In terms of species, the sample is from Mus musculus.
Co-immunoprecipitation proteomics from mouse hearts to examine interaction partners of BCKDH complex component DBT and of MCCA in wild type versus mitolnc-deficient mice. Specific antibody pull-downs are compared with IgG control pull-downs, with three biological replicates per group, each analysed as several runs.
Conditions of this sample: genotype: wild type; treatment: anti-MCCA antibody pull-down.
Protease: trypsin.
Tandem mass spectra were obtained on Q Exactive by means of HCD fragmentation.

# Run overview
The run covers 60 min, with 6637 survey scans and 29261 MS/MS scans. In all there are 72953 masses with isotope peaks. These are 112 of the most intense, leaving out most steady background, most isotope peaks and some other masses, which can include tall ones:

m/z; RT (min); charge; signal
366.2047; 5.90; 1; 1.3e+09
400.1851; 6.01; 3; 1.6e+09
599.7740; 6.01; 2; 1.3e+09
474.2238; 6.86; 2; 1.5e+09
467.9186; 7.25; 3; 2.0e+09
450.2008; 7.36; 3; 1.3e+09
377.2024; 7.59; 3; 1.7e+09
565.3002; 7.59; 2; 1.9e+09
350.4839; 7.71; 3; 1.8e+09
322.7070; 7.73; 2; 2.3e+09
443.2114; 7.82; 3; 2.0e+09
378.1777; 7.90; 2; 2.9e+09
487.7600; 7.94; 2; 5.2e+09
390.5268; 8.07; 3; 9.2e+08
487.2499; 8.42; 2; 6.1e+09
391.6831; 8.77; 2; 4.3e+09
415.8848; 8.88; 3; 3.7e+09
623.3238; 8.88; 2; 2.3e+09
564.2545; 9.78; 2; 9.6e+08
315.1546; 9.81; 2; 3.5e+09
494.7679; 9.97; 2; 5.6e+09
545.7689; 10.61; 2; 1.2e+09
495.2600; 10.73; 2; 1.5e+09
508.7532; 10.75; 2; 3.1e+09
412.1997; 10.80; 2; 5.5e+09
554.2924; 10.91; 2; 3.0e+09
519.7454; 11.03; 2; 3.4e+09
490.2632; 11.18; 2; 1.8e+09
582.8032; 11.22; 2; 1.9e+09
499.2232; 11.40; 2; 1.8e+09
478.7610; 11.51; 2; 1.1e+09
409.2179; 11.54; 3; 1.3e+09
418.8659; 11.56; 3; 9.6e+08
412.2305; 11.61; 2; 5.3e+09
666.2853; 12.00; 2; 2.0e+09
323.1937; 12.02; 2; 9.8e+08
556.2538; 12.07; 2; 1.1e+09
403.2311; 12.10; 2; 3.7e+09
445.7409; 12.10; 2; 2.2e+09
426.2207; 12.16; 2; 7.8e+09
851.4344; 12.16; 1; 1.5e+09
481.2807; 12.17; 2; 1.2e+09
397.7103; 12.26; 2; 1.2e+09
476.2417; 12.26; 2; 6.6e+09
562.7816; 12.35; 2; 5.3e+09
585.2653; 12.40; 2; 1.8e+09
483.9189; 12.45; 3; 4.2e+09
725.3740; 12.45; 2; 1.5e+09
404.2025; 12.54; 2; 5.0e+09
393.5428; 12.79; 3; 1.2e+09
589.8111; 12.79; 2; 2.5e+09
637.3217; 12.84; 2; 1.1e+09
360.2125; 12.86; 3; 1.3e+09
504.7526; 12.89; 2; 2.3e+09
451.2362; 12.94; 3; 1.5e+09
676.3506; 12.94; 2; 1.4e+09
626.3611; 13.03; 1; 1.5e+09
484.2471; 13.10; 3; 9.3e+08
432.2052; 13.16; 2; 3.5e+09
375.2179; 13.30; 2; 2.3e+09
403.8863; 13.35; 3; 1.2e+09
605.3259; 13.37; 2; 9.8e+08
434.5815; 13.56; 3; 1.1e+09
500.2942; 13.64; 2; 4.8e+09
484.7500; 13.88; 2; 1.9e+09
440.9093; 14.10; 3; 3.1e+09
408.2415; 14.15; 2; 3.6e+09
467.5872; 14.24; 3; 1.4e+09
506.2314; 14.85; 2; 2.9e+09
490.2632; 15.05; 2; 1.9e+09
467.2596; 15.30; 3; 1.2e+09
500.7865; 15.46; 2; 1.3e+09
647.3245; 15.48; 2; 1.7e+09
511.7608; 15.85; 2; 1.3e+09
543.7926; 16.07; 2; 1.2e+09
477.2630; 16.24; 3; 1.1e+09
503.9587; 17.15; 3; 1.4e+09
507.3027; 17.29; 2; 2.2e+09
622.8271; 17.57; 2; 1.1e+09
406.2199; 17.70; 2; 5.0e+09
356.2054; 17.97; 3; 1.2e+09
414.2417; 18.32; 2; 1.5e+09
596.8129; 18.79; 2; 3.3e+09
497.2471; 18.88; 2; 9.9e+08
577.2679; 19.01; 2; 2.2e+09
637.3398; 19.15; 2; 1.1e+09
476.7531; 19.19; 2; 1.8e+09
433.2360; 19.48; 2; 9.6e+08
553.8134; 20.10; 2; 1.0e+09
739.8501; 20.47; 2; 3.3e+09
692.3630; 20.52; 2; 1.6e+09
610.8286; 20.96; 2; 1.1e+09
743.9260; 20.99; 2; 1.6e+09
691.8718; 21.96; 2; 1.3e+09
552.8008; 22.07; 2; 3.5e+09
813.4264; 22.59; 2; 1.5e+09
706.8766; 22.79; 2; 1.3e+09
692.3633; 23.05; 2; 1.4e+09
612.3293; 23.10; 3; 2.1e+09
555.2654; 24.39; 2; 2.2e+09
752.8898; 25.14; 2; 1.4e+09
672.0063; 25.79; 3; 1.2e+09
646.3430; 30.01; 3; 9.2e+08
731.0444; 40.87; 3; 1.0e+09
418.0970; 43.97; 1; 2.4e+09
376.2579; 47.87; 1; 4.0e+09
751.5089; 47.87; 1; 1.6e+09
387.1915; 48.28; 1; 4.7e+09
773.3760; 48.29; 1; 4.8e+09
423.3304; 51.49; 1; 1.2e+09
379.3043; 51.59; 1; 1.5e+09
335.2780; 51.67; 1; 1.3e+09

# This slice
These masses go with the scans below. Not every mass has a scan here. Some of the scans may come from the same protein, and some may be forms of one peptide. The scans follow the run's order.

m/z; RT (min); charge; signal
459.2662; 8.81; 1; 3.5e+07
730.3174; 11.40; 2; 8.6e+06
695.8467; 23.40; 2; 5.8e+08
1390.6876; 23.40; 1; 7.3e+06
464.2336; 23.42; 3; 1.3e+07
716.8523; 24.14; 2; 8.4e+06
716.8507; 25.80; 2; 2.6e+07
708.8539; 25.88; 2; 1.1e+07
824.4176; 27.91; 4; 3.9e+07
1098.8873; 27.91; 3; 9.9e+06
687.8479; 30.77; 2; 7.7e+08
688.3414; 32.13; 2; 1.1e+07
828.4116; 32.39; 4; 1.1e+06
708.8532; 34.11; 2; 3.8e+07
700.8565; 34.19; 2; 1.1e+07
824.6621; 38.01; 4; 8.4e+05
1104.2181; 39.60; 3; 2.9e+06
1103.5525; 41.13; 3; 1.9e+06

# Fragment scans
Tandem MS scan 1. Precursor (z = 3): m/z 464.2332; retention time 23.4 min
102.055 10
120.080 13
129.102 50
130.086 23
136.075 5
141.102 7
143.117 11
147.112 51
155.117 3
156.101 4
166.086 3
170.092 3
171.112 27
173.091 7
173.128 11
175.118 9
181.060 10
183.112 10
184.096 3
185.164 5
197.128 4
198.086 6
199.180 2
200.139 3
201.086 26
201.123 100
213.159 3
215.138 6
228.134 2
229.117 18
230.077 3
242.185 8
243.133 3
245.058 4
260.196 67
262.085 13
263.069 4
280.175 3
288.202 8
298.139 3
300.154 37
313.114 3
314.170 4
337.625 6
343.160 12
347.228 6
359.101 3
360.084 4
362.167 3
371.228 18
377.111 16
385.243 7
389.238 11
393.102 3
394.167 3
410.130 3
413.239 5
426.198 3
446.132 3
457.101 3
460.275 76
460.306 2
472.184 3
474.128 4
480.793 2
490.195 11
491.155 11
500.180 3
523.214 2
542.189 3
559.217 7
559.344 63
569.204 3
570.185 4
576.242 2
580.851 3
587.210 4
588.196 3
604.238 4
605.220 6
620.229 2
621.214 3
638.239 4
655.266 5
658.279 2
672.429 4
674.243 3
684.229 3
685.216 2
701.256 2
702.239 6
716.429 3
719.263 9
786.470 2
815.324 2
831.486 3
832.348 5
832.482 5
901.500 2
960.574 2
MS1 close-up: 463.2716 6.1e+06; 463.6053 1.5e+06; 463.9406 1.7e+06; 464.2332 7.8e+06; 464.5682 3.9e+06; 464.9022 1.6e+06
Matched peaks: 102.055 = immonium E, 129.102 = y1-18, 130.086 = y1-17, 147.112 = y1, 201.123 = a2, 229.117 = b2, 242.185 = y2-18, 260.196 = y2, 280.175 = y5(2+), 300.154 = int. LGE, 343.160 = int. ENV, 371.228 = y3-18, 389.238 = y3, 413.239 = int. LGEL, 426.198 = b4-64, 472.184 = b4-18, 490.195 = b4, 559.344 = y5, 815.324 = b7-17, 832.348 = b7, 901.500 = y8
Likeliest peptide: VEM[Oxidation]NENVLGELK
Probability correct: 95%
Runners-up: none in contention
Source protein: Ectopic P granules protein 5 homolog (Epg5, Q80TA9)

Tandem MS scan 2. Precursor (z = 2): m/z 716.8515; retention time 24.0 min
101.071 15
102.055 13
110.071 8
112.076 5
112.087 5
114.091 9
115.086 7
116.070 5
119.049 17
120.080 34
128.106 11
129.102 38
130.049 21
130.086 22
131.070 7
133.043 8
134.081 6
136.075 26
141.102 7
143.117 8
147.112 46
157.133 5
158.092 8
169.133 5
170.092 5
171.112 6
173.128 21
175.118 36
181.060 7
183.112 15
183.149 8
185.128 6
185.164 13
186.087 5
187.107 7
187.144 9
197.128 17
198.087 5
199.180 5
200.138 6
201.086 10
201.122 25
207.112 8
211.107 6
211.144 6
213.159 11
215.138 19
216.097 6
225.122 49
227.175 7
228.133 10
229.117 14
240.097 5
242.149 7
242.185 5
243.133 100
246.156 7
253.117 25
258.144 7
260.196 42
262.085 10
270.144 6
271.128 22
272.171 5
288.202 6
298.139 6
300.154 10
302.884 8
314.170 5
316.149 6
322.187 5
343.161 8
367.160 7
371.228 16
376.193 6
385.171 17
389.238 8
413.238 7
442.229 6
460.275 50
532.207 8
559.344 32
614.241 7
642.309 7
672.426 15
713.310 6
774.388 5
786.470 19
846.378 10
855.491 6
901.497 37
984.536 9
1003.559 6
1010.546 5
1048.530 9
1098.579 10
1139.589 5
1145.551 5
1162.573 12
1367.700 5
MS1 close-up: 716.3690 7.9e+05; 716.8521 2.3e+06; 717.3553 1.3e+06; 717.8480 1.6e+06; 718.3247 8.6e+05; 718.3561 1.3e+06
Matched peaks: 102.055 = immonium E, 114.091 = a1, 129.102 = y1-18, 130.086 = y1-17, 147.112 = y1, 242.185 = y2-18, 243.133 = a2, 253.117 = b2-18, 260.196 = y2, 271.128 = b2, 300.154 = int. LGE, 343.161 = int. ENV, 367.160 = b3-18, 371.228 = y3-18, 385.171 = b3, 389.238 = y3, 413.238 = int. LGEL, 532.207 = b4, 559.344 = y5, 901.497 = y8, 984.536 = y9-64, 1048.530 = y9, 1098.579 = y10-64, 1145.551 = y10-17, 1162.573 = y10
Likeliest peptide: [Acetyl]-VENM[Oxidation]ENVLGELK
Probability correct: 60%
Runners-up: [Acetyl]-VEM[Oxidation]NENVLGELK (15%); another sequence or form (25%)
These differ by one swap of neighbours.

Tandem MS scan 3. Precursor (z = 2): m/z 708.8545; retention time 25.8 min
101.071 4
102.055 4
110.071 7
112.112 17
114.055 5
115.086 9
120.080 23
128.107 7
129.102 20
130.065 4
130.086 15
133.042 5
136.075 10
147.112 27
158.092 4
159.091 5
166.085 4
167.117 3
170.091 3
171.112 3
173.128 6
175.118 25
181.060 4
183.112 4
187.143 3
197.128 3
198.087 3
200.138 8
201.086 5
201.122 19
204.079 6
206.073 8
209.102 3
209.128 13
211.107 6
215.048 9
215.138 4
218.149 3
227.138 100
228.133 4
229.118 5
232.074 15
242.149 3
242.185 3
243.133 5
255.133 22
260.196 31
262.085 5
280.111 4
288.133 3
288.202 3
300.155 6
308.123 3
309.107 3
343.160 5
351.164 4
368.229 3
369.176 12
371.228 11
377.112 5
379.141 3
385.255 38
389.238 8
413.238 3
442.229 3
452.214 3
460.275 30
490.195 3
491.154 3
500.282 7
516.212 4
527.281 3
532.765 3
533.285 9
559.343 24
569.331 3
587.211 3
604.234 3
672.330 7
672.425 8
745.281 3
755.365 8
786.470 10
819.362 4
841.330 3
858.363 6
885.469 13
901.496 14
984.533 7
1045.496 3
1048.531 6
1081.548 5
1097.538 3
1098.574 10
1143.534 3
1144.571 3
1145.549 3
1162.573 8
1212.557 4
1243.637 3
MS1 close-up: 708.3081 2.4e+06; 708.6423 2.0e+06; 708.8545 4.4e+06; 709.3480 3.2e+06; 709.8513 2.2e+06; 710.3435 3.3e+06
Matched peaks: 102.055 = immonium E, 129.102 = y1-18, 130.086 = y1-17, 147.112 = y1, 227.138 = a2, 242.185 = y2-18, 255.133 = b2, 260.196 = y2, 300.155 = int. LGE, 343.160 = int. ENV, 351.164 = b3-18, 369.176 = b3, 371.228 = y3-18, 389.238 = y3, 413.238 = int. LGEL, 452.214 = b4-64, 490.195 = int. M[Oxidation]ENV, 516.212 = b4, 559.343 = y5, 841.330 = b7-17, 858.363 = b7, 901.496 = y8, 984.533 = y9-64, 1048.531 = y9, 1098.574 = y10-64, 1144.571 = y10-18, 1145.549 = y10-17, 1162.573 = y10
Likeliest peptide: [Delta:H(2)C(2)]-VENM[Oxidation]ENVLGELK
Probability correct: 50%
Runners-up: [Delta:H(2)C(2)]-VEM[Oxidation]NENVLGELK (25%); another sequence or form (25%)
These differ by one swap of neighbours.

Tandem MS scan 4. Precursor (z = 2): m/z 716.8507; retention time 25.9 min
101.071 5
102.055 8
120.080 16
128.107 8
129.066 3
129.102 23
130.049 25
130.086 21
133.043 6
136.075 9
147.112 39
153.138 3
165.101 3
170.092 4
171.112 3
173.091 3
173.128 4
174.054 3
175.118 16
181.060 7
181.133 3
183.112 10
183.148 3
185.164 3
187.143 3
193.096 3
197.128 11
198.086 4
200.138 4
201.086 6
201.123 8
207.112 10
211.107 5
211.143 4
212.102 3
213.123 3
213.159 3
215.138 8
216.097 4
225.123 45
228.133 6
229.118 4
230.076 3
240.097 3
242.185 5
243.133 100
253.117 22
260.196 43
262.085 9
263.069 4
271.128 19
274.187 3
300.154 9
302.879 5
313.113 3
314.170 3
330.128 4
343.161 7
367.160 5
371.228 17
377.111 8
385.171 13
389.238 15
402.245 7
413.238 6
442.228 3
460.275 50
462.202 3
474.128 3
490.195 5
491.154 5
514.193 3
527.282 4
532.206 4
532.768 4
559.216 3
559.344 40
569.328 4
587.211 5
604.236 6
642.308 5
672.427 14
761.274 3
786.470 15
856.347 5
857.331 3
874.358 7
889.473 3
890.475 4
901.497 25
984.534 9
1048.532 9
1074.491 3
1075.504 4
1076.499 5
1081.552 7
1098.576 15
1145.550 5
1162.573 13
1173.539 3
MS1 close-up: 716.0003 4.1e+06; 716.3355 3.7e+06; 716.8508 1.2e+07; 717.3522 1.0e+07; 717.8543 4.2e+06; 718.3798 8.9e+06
Matched peaks: 102.055 = immonium E, 129.102 = y1-18, 130.086 = y1-17, 147.112 = y1, 171.112 = int. LG, 185.164 = int. VL-28, 213.159 = int. VL, 242.185 = y2-18, 243.133 = a2, 253.117 = b2-18, 260.196 = y2, 262.085 = int. NM[Oxidation], 271.128 = b2, 300.154 = int. LGE, 343.161 = int. ENV, 367.160 = b3-18, 371.228 = y3-18, 385.171 = b3, 389.238 = y3, 413.238 = int. LGEL, 490.195 = int. M[Oxidation]ENV, 514.193 = b4-18, 532.206 = b4, 559.344 = y5, 856.347 = b7-18, 857.331 = b7-17, 874.358 = b7, 901.497 = y8, 984.534 = y9-64, 1048.532 = y9, 1098.576 = y10-64, 1145.550 = y10-17, 1162.573 = y10
Likeliest peptide: [Acetyl]-VENM[Oxidation]ENVLGELK
Probability correct: 65%
Runners-up: [Acetyl]-VEM[Oxidation]NENVLGELK (5%); another sequence or form (30%)
These differ by one swap of neighbours.

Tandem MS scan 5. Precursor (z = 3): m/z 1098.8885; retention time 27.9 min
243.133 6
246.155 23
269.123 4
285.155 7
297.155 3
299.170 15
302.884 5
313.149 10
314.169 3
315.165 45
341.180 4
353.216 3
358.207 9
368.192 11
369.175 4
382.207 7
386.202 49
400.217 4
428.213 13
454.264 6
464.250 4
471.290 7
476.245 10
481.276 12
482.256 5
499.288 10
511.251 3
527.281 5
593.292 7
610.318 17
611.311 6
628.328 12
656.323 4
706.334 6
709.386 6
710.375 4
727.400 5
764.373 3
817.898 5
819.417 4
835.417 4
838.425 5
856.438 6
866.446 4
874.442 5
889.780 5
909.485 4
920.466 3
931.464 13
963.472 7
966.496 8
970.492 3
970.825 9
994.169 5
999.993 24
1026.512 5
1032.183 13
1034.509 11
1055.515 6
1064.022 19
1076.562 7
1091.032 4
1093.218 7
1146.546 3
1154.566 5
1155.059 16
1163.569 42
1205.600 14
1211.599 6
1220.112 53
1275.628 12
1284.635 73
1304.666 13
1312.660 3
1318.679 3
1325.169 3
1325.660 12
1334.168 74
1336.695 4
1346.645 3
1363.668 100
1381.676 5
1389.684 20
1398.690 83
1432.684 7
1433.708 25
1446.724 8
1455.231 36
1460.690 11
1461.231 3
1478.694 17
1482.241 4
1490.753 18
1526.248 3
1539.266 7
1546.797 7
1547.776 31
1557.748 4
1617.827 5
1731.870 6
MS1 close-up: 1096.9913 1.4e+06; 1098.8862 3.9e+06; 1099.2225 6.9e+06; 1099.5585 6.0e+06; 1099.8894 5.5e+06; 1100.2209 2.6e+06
Matched peaks: 243.133 = int. LE, 246.155 = y2, 285.155 = int. VNA, 297.155 = b3-18, 299.170 = int. NAL, 314.169 = int. ALE, 315.165 = b3, 358.207 = a4, 368.192 = b4-18, 369.175 = b4-17, 386.202 = b4, 428.213 = int. NALE, 471.290 = a5, 476.245 = y4, 481.276 = b5-18, 482.256 = b5-17, 499.288 = b5, 610.318 = b6-18, 628.328 = b6, 706.334 = y6, 709.386 = b7-18, 710.375 = b7-17, 727.400 = b7, 817.898 = y14(2+), 819.417 = y7, 838.425 = b8-18, 856.438 = b8, 874.442 = y15(2+), 920.466 = y8, 931.464 = y16(2+), 966.496 = b17(2+), 994.169 = y26(3+), 999.993 = y17(2+), 1032.183 = y27(3+), 1034.509 = y9, 1055.515 = y18-17(2+), 1064.022 = y18(2+), 1091.032 = y19-17(2+), 1093.218 = p-17(3+), 1154.566 = y20-18(2+), 1155.059 = y20-17(2+), 1211.599 = y21-17(2+), 1220.112 = y21(2+), 1275.628 = y22-18(2+), 1284.635 = y22(2+), 1325.169 = y23-18(2+), 1325.660 = y23-17(2+), 1334.168 = y23(2+), 1346.645 = y12-17, 1363.668 = y12, 1389.684 = y24-18(2+), 1398.690 = y24(2+), 1446.724 = y25-17(2+), 1455.231 = y25(2+), 1460.690 = y13-18, 1478.694 = y13, 1482.241 = y26-17(2+), 1490.753 = y26(2+), 1539.266 = y27-17(2+), 1547.776 = b14
Likeliest peptide: TVNALEVELQAQHNLRDSLENTLTETEAR
Probability correct: 99%
Runners-up: none in contention

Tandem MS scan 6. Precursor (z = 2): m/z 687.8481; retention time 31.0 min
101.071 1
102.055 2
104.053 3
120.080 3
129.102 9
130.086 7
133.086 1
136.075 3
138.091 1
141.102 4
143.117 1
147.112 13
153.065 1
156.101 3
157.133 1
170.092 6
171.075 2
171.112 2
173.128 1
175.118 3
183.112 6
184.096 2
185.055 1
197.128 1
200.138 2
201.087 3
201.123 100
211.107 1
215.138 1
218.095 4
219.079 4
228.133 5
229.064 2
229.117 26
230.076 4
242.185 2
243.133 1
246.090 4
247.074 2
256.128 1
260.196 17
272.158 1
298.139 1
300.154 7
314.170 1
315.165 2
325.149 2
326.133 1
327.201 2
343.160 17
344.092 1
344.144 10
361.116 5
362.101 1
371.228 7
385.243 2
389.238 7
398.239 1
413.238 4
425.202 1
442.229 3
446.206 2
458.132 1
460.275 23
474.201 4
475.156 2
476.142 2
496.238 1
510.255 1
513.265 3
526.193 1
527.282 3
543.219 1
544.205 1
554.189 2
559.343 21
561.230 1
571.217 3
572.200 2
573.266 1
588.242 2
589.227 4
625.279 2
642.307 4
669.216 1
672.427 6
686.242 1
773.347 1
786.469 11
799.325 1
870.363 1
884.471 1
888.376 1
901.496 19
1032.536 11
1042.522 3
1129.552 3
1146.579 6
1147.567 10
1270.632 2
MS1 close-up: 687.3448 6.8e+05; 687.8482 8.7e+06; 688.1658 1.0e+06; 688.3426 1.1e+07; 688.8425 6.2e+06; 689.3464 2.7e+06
Matched peaks: 102.055 = immonium E, 104.053 = immonium M, 129.102 = y1-18, 130.086 = y1-17, 143.117 = int. LG-28, 147.112 = y1, 171.112 = int. LG, 201.123 = a2, 211.107 = b2-18, 215.138 = int. EL-28, 218.095 = int. NM-28, 229.117 = b2, 242.185 = y2-18, 243.133 = int. EL, 246.090 = int. NM, 260.196 = y2, 300.154 = int. LGE, 315.165 = a3, 325.149 = b3-18, 326.133 = b3-17, 327.201 = int. NVL, 343.160 = b3, 371.228 = y3-18, 389.238 = y3, 413.238 = int. LGEL, 446.206 = a4, 474.201 = b4, 559.343 = y5, 799.325 = b7-17, 884.471 = y8-17, 901.496 = y8, 1032.536 = y9, 1129.552 = y10-17, 1146.579 = y10
Likeliest peptide: VENMENVLGELK
Probability correct: 75%
Runners-up: another sequence or form (25%)

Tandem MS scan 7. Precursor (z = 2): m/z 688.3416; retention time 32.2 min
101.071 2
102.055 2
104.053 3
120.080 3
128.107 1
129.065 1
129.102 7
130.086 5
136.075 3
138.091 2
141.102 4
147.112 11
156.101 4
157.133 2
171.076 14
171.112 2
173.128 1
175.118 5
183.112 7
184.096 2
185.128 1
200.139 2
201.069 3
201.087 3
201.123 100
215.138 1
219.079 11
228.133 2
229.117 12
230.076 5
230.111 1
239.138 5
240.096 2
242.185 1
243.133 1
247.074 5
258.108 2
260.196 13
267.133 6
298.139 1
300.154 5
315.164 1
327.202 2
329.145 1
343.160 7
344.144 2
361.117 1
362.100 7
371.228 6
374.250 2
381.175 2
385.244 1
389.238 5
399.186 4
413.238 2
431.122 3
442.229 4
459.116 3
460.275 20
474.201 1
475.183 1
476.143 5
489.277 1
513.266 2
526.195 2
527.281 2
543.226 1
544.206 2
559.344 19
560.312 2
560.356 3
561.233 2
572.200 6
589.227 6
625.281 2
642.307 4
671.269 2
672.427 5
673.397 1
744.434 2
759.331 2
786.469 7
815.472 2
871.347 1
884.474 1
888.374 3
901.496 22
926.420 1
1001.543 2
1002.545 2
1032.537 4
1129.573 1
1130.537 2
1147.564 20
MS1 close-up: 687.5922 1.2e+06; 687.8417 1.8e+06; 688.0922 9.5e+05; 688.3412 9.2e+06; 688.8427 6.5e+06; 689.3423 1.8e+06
Relative to scan 1, this peptide measures about 15.01 Da lighter. Recurring here: scan 1's b2, y1, y2, y3, y5 and y8. Moved by the same mass: that scan's b4 to 475.183.
Matched peaks: 102.055 = immonium E, 104.053 = immonium M, 129.102 = y1-18, 130.086 = y1-17, 147.112 = y1, 171.112 = int. LG, 201.123 = a2, 215.138 = int. EL-28, 219.079 = int. MN[Deamidated]-28, 229.117 = b2, 242.185 = y2-18, 243.133 = int. EL, 247.074 = int. MN[Deamidated], 260.196 = y2, 300.154 = int. LGE, 327.202 = int. NVL, 343.160 = int. ENV, 371.228 = y3-18, 389.238 = y3, 413.238 = int. LGEL, 475.183 = b4, 559.344 = y5, 884.474 = y8-17, 901.496 = y8, 1130.537 = y10-17, 1147.564 = y10
Likeliest peptide: VEMN[Deamidated]ENVLGELK
Probability correct: 85%
Runners-up: VEN[Deamidated]MENVLGELK (5%)
These differ by one swap of neighbours.
Source protein: Ectopic P granules protein 5 homolog (Epg5, Q80TA9)

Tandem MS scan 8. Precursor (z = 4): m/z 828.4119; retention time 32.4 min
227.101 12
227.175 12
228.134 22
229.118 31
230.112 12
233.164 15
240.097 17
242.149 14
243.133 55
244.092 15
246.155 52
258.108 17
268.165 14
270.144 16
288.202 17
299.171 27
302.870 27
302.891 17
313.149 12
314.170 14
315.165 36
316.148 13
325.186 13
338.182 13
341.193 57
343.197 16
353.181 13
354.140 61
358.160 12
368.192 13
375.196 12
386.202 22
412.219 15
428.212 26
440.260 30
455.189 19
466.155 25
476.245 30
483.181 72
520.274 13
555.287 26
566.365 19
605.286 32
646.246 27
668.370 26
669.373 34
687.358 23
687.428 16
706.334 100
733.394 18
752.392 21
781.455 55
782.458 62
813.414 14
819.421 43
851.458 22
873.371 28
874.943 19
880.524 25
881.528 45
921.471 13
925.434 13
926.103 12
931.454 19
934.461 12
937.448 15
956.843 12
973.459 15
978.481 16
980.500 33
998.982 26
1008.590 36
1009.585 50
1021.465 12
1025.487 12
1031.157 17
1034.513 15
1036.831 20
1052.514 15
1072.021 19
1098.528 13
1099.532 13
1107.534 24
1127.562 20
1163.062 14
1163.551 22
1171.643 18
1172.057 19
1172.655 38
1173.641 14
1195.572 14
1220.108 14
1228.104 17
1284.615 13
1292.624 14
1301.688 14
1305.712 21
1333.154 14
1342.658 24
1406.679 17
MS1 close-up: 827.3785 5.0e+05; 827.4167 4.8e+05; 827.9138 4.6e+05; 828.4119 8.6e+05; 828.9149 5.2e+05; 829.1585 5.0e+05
Compared with scan 5, this peptide measures about 15.97 Da heavier. Shared peaks include that scan's b3, b4, y2, y4, y6, y7, y9 and y16(2+). Moved by the same mass, divided by the ion's charge: that scan's y18(2+) to 1072.021, y21(2+) to 1228.104, y22(2+) to 1292.624, y24(2+) to 1406.679.
Matched peaks: 230.112 = y4-17(2+), 246.155 = y2, 299.171 = int. NAL, 314.170 = int. ALE, 315.165 = b3, 316.148 = int. DSL, 358.160 = int. EVE, 368.192 = b4-18, 375.196 = y3, 386.202 = b4, 428.212 = int. NALE, 476.245 = y4, 605.286 = y5, 706.334 = y6, 819.421 = y7, 931.454 = y16(2+), 998.982 = y17-18(2+), 1034.513 = y9, 1072.021 = y18(2+), 1098.528 = y19-18(2+), 1107.534 = y19(2+), 1163.062 = y20-17(2+), 1163.551 = y10, 1228.104 = y21(2+), 1292.624 = y22(2+), 1333.154 = y23-18(2+), 1406.679 = y24(2+)
Likeliest peptide: TVNALEVELQAQH[Oxidation]NLRDSLENTLTETEAR
Probability correct: 70%
Runners-up: another sequence or form (30%)

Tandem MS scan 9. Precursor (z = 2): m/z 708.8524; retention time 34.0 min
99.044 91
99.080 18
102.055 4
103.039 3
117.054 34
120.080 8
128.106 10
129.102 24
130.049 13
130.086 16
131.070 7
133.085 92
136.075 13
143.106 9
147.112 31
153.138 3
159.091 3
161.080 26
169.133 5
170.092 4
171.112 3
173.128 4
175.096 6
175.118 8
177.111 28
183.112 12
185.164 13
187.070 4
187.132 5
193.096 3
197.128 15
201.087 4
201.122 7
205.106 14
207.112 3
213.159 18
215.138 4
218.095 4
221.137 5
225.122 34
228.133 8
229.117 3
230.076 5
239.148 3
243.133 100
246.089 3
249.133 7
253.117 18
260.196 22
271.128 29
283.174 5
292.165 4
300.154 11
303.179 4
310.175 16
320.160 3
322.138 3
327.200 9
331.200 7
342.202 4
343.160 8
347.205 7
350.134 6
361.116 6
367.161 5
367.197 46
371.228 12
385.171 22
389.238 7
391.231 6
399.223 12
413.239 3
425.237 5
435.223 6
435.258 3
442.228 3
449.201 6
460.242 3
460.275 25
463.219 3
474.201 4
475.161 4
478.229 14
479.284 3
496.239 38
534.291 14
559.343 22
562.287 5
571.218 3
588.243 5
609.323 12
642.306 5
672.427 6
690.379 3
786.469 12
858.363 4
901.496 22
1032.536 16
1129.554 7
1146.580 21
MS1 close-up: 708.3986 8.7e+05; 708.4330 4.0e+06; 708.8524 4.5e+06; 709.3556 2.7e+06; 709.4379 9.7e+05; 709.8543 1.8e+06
Matched peaks: 102.055 = immonium E, 129.102 = y1-18, 130.086 = y1-17, 147.112 = y1, 243.133 = a2, 253.117 = b2-18, 260.196 = y2, 271.128 = b2, 300.154 = int. LGE, 327.200 = int. NVL, 343.160 = int. ENV, 367.161 = b3-18, 371.228 = y3-18, 385.171 = b3, 389.238 = y3, 399.223 = int. VLGE, 413.239 = int. LGEL, 474.201 = int. MENV, 559.343 = y5, 858.363 = b7, 901.496 = y8, 1032.536 = y9, 1129.554 = y10-17, 1146.580 = y10
Likeliest peptide: [Acetyl]-VENMENVLGELK
Probability correct: 50%
Runners-up: [Acetyl]-VEMNENVLGELK (20%); another sequence or form (30%)
These differ by one swap of neighbours.

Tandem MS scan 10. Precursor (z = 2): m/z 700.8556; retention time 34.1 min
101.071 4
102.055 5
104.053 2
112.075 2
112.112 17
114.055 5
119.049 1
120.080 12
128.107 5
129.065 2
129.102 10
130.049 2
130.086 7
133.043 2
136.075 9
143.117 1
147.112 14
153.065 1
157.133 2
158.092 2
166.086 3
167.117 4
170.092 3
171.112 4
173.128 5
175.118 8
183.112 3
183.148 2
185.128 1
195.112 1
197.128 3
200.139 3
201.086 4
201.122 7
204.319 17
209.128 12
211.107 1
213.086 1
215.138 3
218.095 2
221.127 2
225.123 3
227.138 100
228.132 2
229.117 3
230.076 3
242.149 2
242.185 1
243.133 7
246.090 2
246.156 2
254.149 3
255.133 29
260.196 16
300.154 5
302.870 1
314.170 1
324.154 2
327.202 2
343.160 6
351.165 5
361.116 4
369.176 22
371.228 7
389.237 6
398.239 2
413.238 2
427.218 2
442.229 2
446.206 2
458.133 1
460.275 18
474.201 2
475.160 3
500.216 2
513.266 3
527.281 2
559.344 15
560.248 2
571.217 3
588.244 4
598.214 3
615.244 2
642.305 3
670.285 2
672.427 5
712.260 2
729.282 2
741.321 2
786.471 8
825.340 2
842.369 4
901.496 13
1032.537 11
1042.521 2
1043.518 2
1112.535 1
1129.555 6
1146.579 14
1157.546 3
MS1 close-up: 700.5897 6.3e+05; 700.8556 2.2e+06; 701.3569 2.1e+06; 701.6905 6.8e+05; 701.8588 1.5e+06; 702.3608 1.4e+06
Matched peaks: 102.055 = immonium E, 104.053 = immonium M, 129.102 = y1-18, 130.086 = y1-17, 143.117 = int. LG-28, 147.112 = y1, 171.112 = int. LG, 215.138 = int. EL-28, 218.095 = int. NM-28, 225.123 = int. EL-18, 227.138 = a2, 242.185 = y2-18, 243.133 = int. EL, 246.090 = int. NM, 255.133 = b2, 260.196 = y2, 300.154 = int. LGE, 327.202 = int. NVL, 343.160 = int. ENV, 351.165 = b3-18, 369.176 = b3, 371.228 = y3-18, 389.237 = y3, 413.238 = int. LGEL, 474.201 = int. MENV, 500.216 = b4, 559.344 = y5, 825.340 = b7-17, 842.369 = b7, 901.496 = y8, 1032.537 = y9, 1129.555 = y10-17, 1146.579 = y10
Likeliest peptide: [Delta:H(2)C(2)]-VENMENVLGELK
Probability correct: 45%
Runners-up: [Delta:H(2)C(2)]-VEMNENVLGELK (25%); another sequence or form (30%)
These differ by one swap of neighbours.

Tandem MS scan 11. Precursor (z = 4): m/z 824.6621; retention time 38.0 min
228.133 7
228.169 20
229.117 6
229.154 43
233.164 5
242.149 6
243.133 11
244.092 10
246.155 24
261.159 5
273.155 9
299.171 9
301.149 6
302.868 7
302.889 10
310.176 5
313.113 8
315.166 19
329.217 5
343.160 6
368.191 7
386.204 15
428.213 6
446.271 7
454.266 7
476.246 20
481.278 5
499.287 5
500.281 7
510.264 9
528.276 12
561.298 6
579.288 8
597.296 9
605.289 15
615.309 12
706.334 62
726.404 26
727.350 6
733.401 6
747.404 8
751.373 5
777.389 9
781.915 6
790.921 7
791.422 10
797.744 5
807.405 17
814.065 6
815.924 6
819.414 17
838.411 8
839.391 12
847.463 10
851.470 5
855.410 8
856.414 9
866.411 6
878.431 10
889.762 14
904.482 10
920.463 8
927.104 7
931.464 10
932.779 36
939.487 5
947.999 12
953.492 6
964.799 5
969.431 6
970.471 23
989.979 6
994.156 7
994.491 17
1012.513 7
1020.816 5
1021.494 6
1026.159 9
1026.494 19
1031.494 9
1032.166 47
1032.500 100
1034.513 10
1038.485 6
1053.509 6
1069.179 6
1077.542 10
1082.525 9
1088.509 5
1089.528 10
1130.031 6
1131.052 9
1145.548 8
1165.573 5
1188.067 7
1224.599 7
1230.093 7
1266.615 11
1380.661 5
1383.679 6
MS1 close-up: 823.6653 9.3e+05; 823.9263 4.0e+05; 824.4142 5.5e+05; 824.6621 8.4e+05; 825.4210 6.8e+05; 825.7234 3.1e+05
Matched peaks: 246.155 = y2, 299.171 = int. NAL, 315.166 = b3, 368.191 = b4-18, 386.204 = b4, 428.213 = int. NALE, 476.246 = y4, 481.278 = b5-18, 499.287 = b5, 605.289 = y5, 706.334 = y6, 814.065 = y21(3+), 819.414 = y7, 920.463 = y8, 931.464 = y16(2+), 994.491 = y26(3+), 1032.500 = y27(3+), 1034.513 = y9, 1145.548 = y10-18, 1230.093 = b22-18(2+)
Likeliest peptide: TVNALEVELQ[Deamidated]AQHNLRDSLENTLTETEAR
Probability correct: 40%
Runners-up: TVNALEVELQAQ[Deamidated]HNLRDSLENTLTETEAR (30%); TVNALEVELQAQHNLRDSLENTLTETEAR via the M+1 peak (5%); another sequence or form (25%)

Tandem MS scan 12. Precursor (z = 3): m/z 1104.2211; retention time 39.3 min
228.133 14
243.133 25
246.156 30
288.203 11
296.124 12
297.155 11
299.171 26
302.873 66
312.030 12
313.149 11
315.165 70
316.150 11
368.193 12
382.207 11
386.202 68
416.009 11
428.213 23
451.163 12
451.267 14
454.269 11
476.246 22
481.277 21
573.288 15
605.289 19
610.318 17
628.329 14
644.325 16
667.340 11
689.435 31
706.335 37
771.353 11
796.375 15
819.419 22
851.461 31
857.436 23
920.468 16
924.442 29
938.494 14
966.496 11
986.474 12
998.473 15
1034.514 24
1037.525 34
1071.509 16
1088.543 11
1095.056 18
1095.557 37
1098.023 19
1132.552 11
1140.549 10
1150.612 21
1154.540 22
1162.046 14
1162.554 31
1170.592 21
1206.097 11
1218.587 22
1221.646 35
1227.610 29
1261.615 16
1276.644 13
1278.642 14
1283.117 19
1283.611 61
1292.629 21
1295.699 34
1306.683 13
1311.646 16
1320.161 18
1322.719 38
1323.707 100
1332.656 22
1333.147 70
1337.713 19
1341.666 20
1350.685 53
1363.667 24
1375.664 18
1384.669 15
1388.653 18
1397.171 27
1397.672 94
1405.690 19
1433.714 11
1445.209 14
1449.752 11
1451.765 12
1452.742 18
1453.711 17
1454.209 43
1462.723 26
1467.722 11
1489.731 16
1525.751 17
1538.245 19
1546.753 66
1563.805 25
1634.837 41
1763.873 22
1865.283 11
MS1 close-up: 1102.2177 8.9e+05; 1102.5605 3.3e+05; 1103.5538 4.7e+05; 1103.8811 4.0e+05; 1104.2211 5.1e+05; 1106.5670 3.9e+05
Matched peaks: none made
Likeliest peptide: no reliable match

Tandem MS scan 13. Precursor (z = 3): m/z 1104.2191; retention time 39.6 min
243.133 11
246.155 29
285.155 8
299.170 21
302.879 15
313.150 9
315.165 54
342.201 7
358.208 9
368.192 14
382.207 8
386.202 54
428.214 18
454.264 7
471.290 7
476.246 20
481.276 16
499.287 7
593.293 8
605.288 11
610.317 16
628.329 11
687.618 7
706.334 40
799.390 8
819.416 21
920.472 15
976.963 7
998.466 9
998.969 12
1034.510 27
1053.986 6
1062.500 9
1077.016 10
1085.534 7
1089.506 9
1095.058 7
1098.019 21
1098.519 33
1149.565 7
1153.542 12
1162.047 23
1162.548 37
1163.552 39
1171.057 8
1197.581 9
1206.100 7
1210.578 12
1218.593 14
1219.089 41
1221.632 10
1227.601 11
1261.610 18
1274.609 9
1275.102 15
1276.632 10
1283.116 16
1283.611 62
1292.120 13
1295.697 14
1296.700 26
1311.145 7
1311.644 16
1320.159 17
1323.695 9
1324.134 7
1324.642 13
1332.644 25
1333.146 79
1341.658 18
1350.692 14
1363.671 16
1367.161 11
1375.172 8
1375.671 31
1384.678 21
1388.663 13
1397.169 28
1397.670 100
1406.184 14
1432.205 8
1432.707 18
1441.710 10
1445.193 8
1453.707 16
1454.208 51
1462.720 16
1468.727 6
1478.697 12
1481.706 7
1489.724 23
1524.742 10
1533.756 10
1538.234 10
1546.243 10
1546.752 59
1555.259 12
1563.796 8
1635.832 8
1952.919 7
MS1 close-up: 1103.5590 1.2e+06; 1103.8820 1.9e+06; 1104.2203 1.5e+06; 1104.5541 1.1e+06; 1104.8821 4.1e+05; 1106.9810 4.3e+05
Against scan 5, this peptide measures about 15.99 Da heavier. Recurring here: scan 5's y2, y4, y6, y7, y8, y9, y12 and y13.
Matched peaks: 243.133 = int. LE, 246.155 = y2, 285.155 = int. VNA, 299.170 = int. NAL, 315.165 = b3, 342.201 = int. LEV, 358.208 = a4, 368.192 = b4-18, 386.202 = b4, 428.214 = int. NALE, 471.290 = a5, 476.246 = y4, 481.276 = b5-18, 499.287 = b5, 605.288 = y5, 610.317 = b6-18, 628.329 = b6, 706.334 = y6, 819.416 = y7, 920.472 = y8, 1034.510 = y9, 1163.552 = y10, 1276.632 = y11, 1333.146 = y23-18(2+), 1363.671 = y12, 1397.670 = y24-18(2+), 1432.707 = b13-17, 1454.208 = y25-18(2+), 1468.727 = b26(2+), 1478.697 = y13, 1524.742 = b27-17(2+), 1546.752 = b14-17
Likeliest peptide: TVNALEVELQAQH[Oxidation]NLRDSLENTLTETEAR
Probability correct: 65%
Runners-up: another sequence or form (35%)

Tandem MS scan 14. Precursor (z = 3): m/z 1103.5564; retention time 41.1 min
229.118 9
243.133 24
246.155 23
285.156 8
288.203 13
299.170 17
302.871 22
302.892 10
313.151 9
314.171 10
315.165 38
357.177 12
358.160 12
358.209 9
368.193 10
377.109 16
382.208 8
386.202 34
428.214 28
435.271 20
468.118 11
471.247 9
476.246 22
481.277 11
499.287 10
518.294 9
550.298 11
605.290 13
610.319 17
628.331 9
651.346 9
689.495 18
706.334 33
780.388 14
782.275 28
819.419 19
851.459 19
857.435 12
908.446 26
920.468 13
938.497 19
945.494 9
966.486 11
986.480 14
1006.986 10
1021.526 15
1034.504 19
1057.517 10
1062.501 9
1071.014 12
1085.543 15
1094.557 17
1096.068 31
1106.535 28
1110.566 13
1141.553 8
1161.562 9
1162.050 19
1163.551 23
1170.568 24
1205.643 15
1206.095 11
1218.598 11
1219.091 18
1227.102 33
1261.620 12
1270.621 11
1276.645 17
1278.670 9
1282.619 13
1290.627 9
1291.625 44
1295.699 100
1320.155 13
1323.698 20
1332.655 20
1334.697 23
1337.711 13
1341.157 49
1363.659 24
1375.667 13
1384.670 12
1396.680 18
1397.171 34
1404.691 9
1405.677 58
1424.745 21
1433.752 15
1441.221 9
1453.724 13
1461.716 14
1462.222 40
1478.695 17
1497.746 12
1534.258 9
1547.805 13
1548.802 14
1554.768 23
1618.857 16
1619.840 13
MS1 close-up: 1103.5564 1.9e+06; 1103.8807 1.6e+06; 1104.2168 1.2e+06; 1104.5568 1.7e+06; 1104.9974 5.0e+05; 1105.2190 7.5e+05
Against scan 5, this peptide measures about 14.00 Da heavier. Shared peaks include scan 5's y2, y4, y6, y7, y8, y9, y12 and y13. Shifted by that mass, divided by the ion's charge: scan 5's y17(2+) to 1006.986, y18(2+) to 1071.014, y21(2+) to 1227.102, y22(2+) to 1291.625, y23(2+) to 1341.157.
Matched peaks: 229.118 = int. EV, 243.133 = int. LE, 246.155 = y2, 285.156 = int. VNA, 299.170 = int. NAL, 314.171 = int. ALE, 315.165 = b3, 357.177 = int. LEN, 358.160 = int. EVE, 358.209 = a4, 368.193 = b4-18, 386.202 = b4, 428.214 = int. NALE, 476.246 = y4, 481.277 = b5-18, 499.287 = b5, 605.290 = y5, 610.319 = b6-18, 628.331 = b6, 706.334 = y6, 819.419 = y7, 920.468 = y8, 1006.986 = y17(2+), 1034.504 = y9, 1062.501 = y18-17(2+), 1071.014 = y18(2+), 1106.535 = y19(2+), 1161.562 = y20-18(2+), 1162.050 = y20-17(2+), 1163.551 = y10, 1170.568 = y20(2+), 1218.598 = y21-17(2+), 1219.091 = y21-17(2+) isotope, 1227.102 = y21(2+), 1276.645 = y11, 1278.670 = b12-18, 1282.619 = y22-18(2+), 1291.625 = y22(2+), 1332.655 = y23-17(2+), 1341.157 = y23(2+), 1363.659 = y12, 1396.680 = y24-18(2+), 1397.171 = y24-17(2+), 1405.677 = y24(2+), 1433.752 = b13, 1453.724 = y25-17(2+), 1462.222 = y25(2+), 1478.695 = y13, 1497.746 = y26(2+), 1547.805 = b14, 1548.802 = b14 isotope, 1554.768 = y27(2+)
Likeliest peptide: TVNALEVELQAQHNLR[Methyl]DSLENTLTETEAR
Probability correct: 70%
Runners-up: TVNALEVELQAQHNLRD[Methyl]SLENTLTETEAR (15%); another sequence or form (15%)
The doubt is over which residue is modified.

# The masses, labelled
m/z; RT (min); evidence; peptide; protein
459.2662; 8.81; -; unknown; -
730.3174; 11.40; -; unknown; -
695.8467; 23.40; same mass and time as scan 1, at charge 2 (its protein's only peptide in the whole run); VEM[Oxidation]NENVLGELK; Epg5 (rests on one peptide)
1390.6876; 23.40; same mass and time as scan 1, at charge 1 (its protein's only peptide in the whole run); VEM[Oxidation]NENVLGELK; Epg5 (rests on one peptide)
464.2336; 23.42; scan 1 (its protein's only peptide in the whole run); VEM[Oxidation]NENVLGELK; Epg5 (rests on one peptide)
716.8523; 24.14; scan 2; [Acetyl]-VENM[Oxidation]ENVLGELK (uncertain); -
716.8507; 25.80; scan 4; [Acetyl]-VENM[Oxidation]ENVLGELK (uncertain); -
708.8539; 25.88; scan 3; [Delta:H(2)C(2)]-VENM[Oxidation]ENVLGELK (only a guess); -
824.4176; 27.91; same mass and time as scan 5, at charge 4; TVNALEVELQAQHNLRDSLENTLTETEAR; -
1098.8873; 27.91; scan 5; TVNALEVELQAQHNLRDSLENTLTETEAR; -
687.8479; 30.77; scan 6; VENMENVLGELK (uncertain); -
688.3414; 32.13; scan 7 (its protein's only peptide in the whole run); VEMN[Deamidated]ENVLGELK; Epg5 (rests on one peptide)
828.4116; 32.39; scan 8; TVNALEVELQAQH[Oxidation]NLRDSLENTLTETEAR (uncertain); -
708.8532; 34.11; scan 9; [Acetyl]-VENMENVLGELK (only a guess); -
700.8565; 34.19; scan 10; [Delta:H(2)C(2)]-VENMENVLGELK (only a guess); -
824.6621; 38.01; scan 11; TVNALEVELQ[Deamidated]AQHNLRDSLENTLTETEAR (only a guess); -
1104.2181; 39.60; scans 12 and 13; TVNALEVELQAQH[Oxidation]NLRDSLENTLTETEAR (uncertain); -
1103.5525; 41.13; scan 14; TVNALEVELQAQHNLR[Methyl]DSLENTLTETEAR (site uncertain); -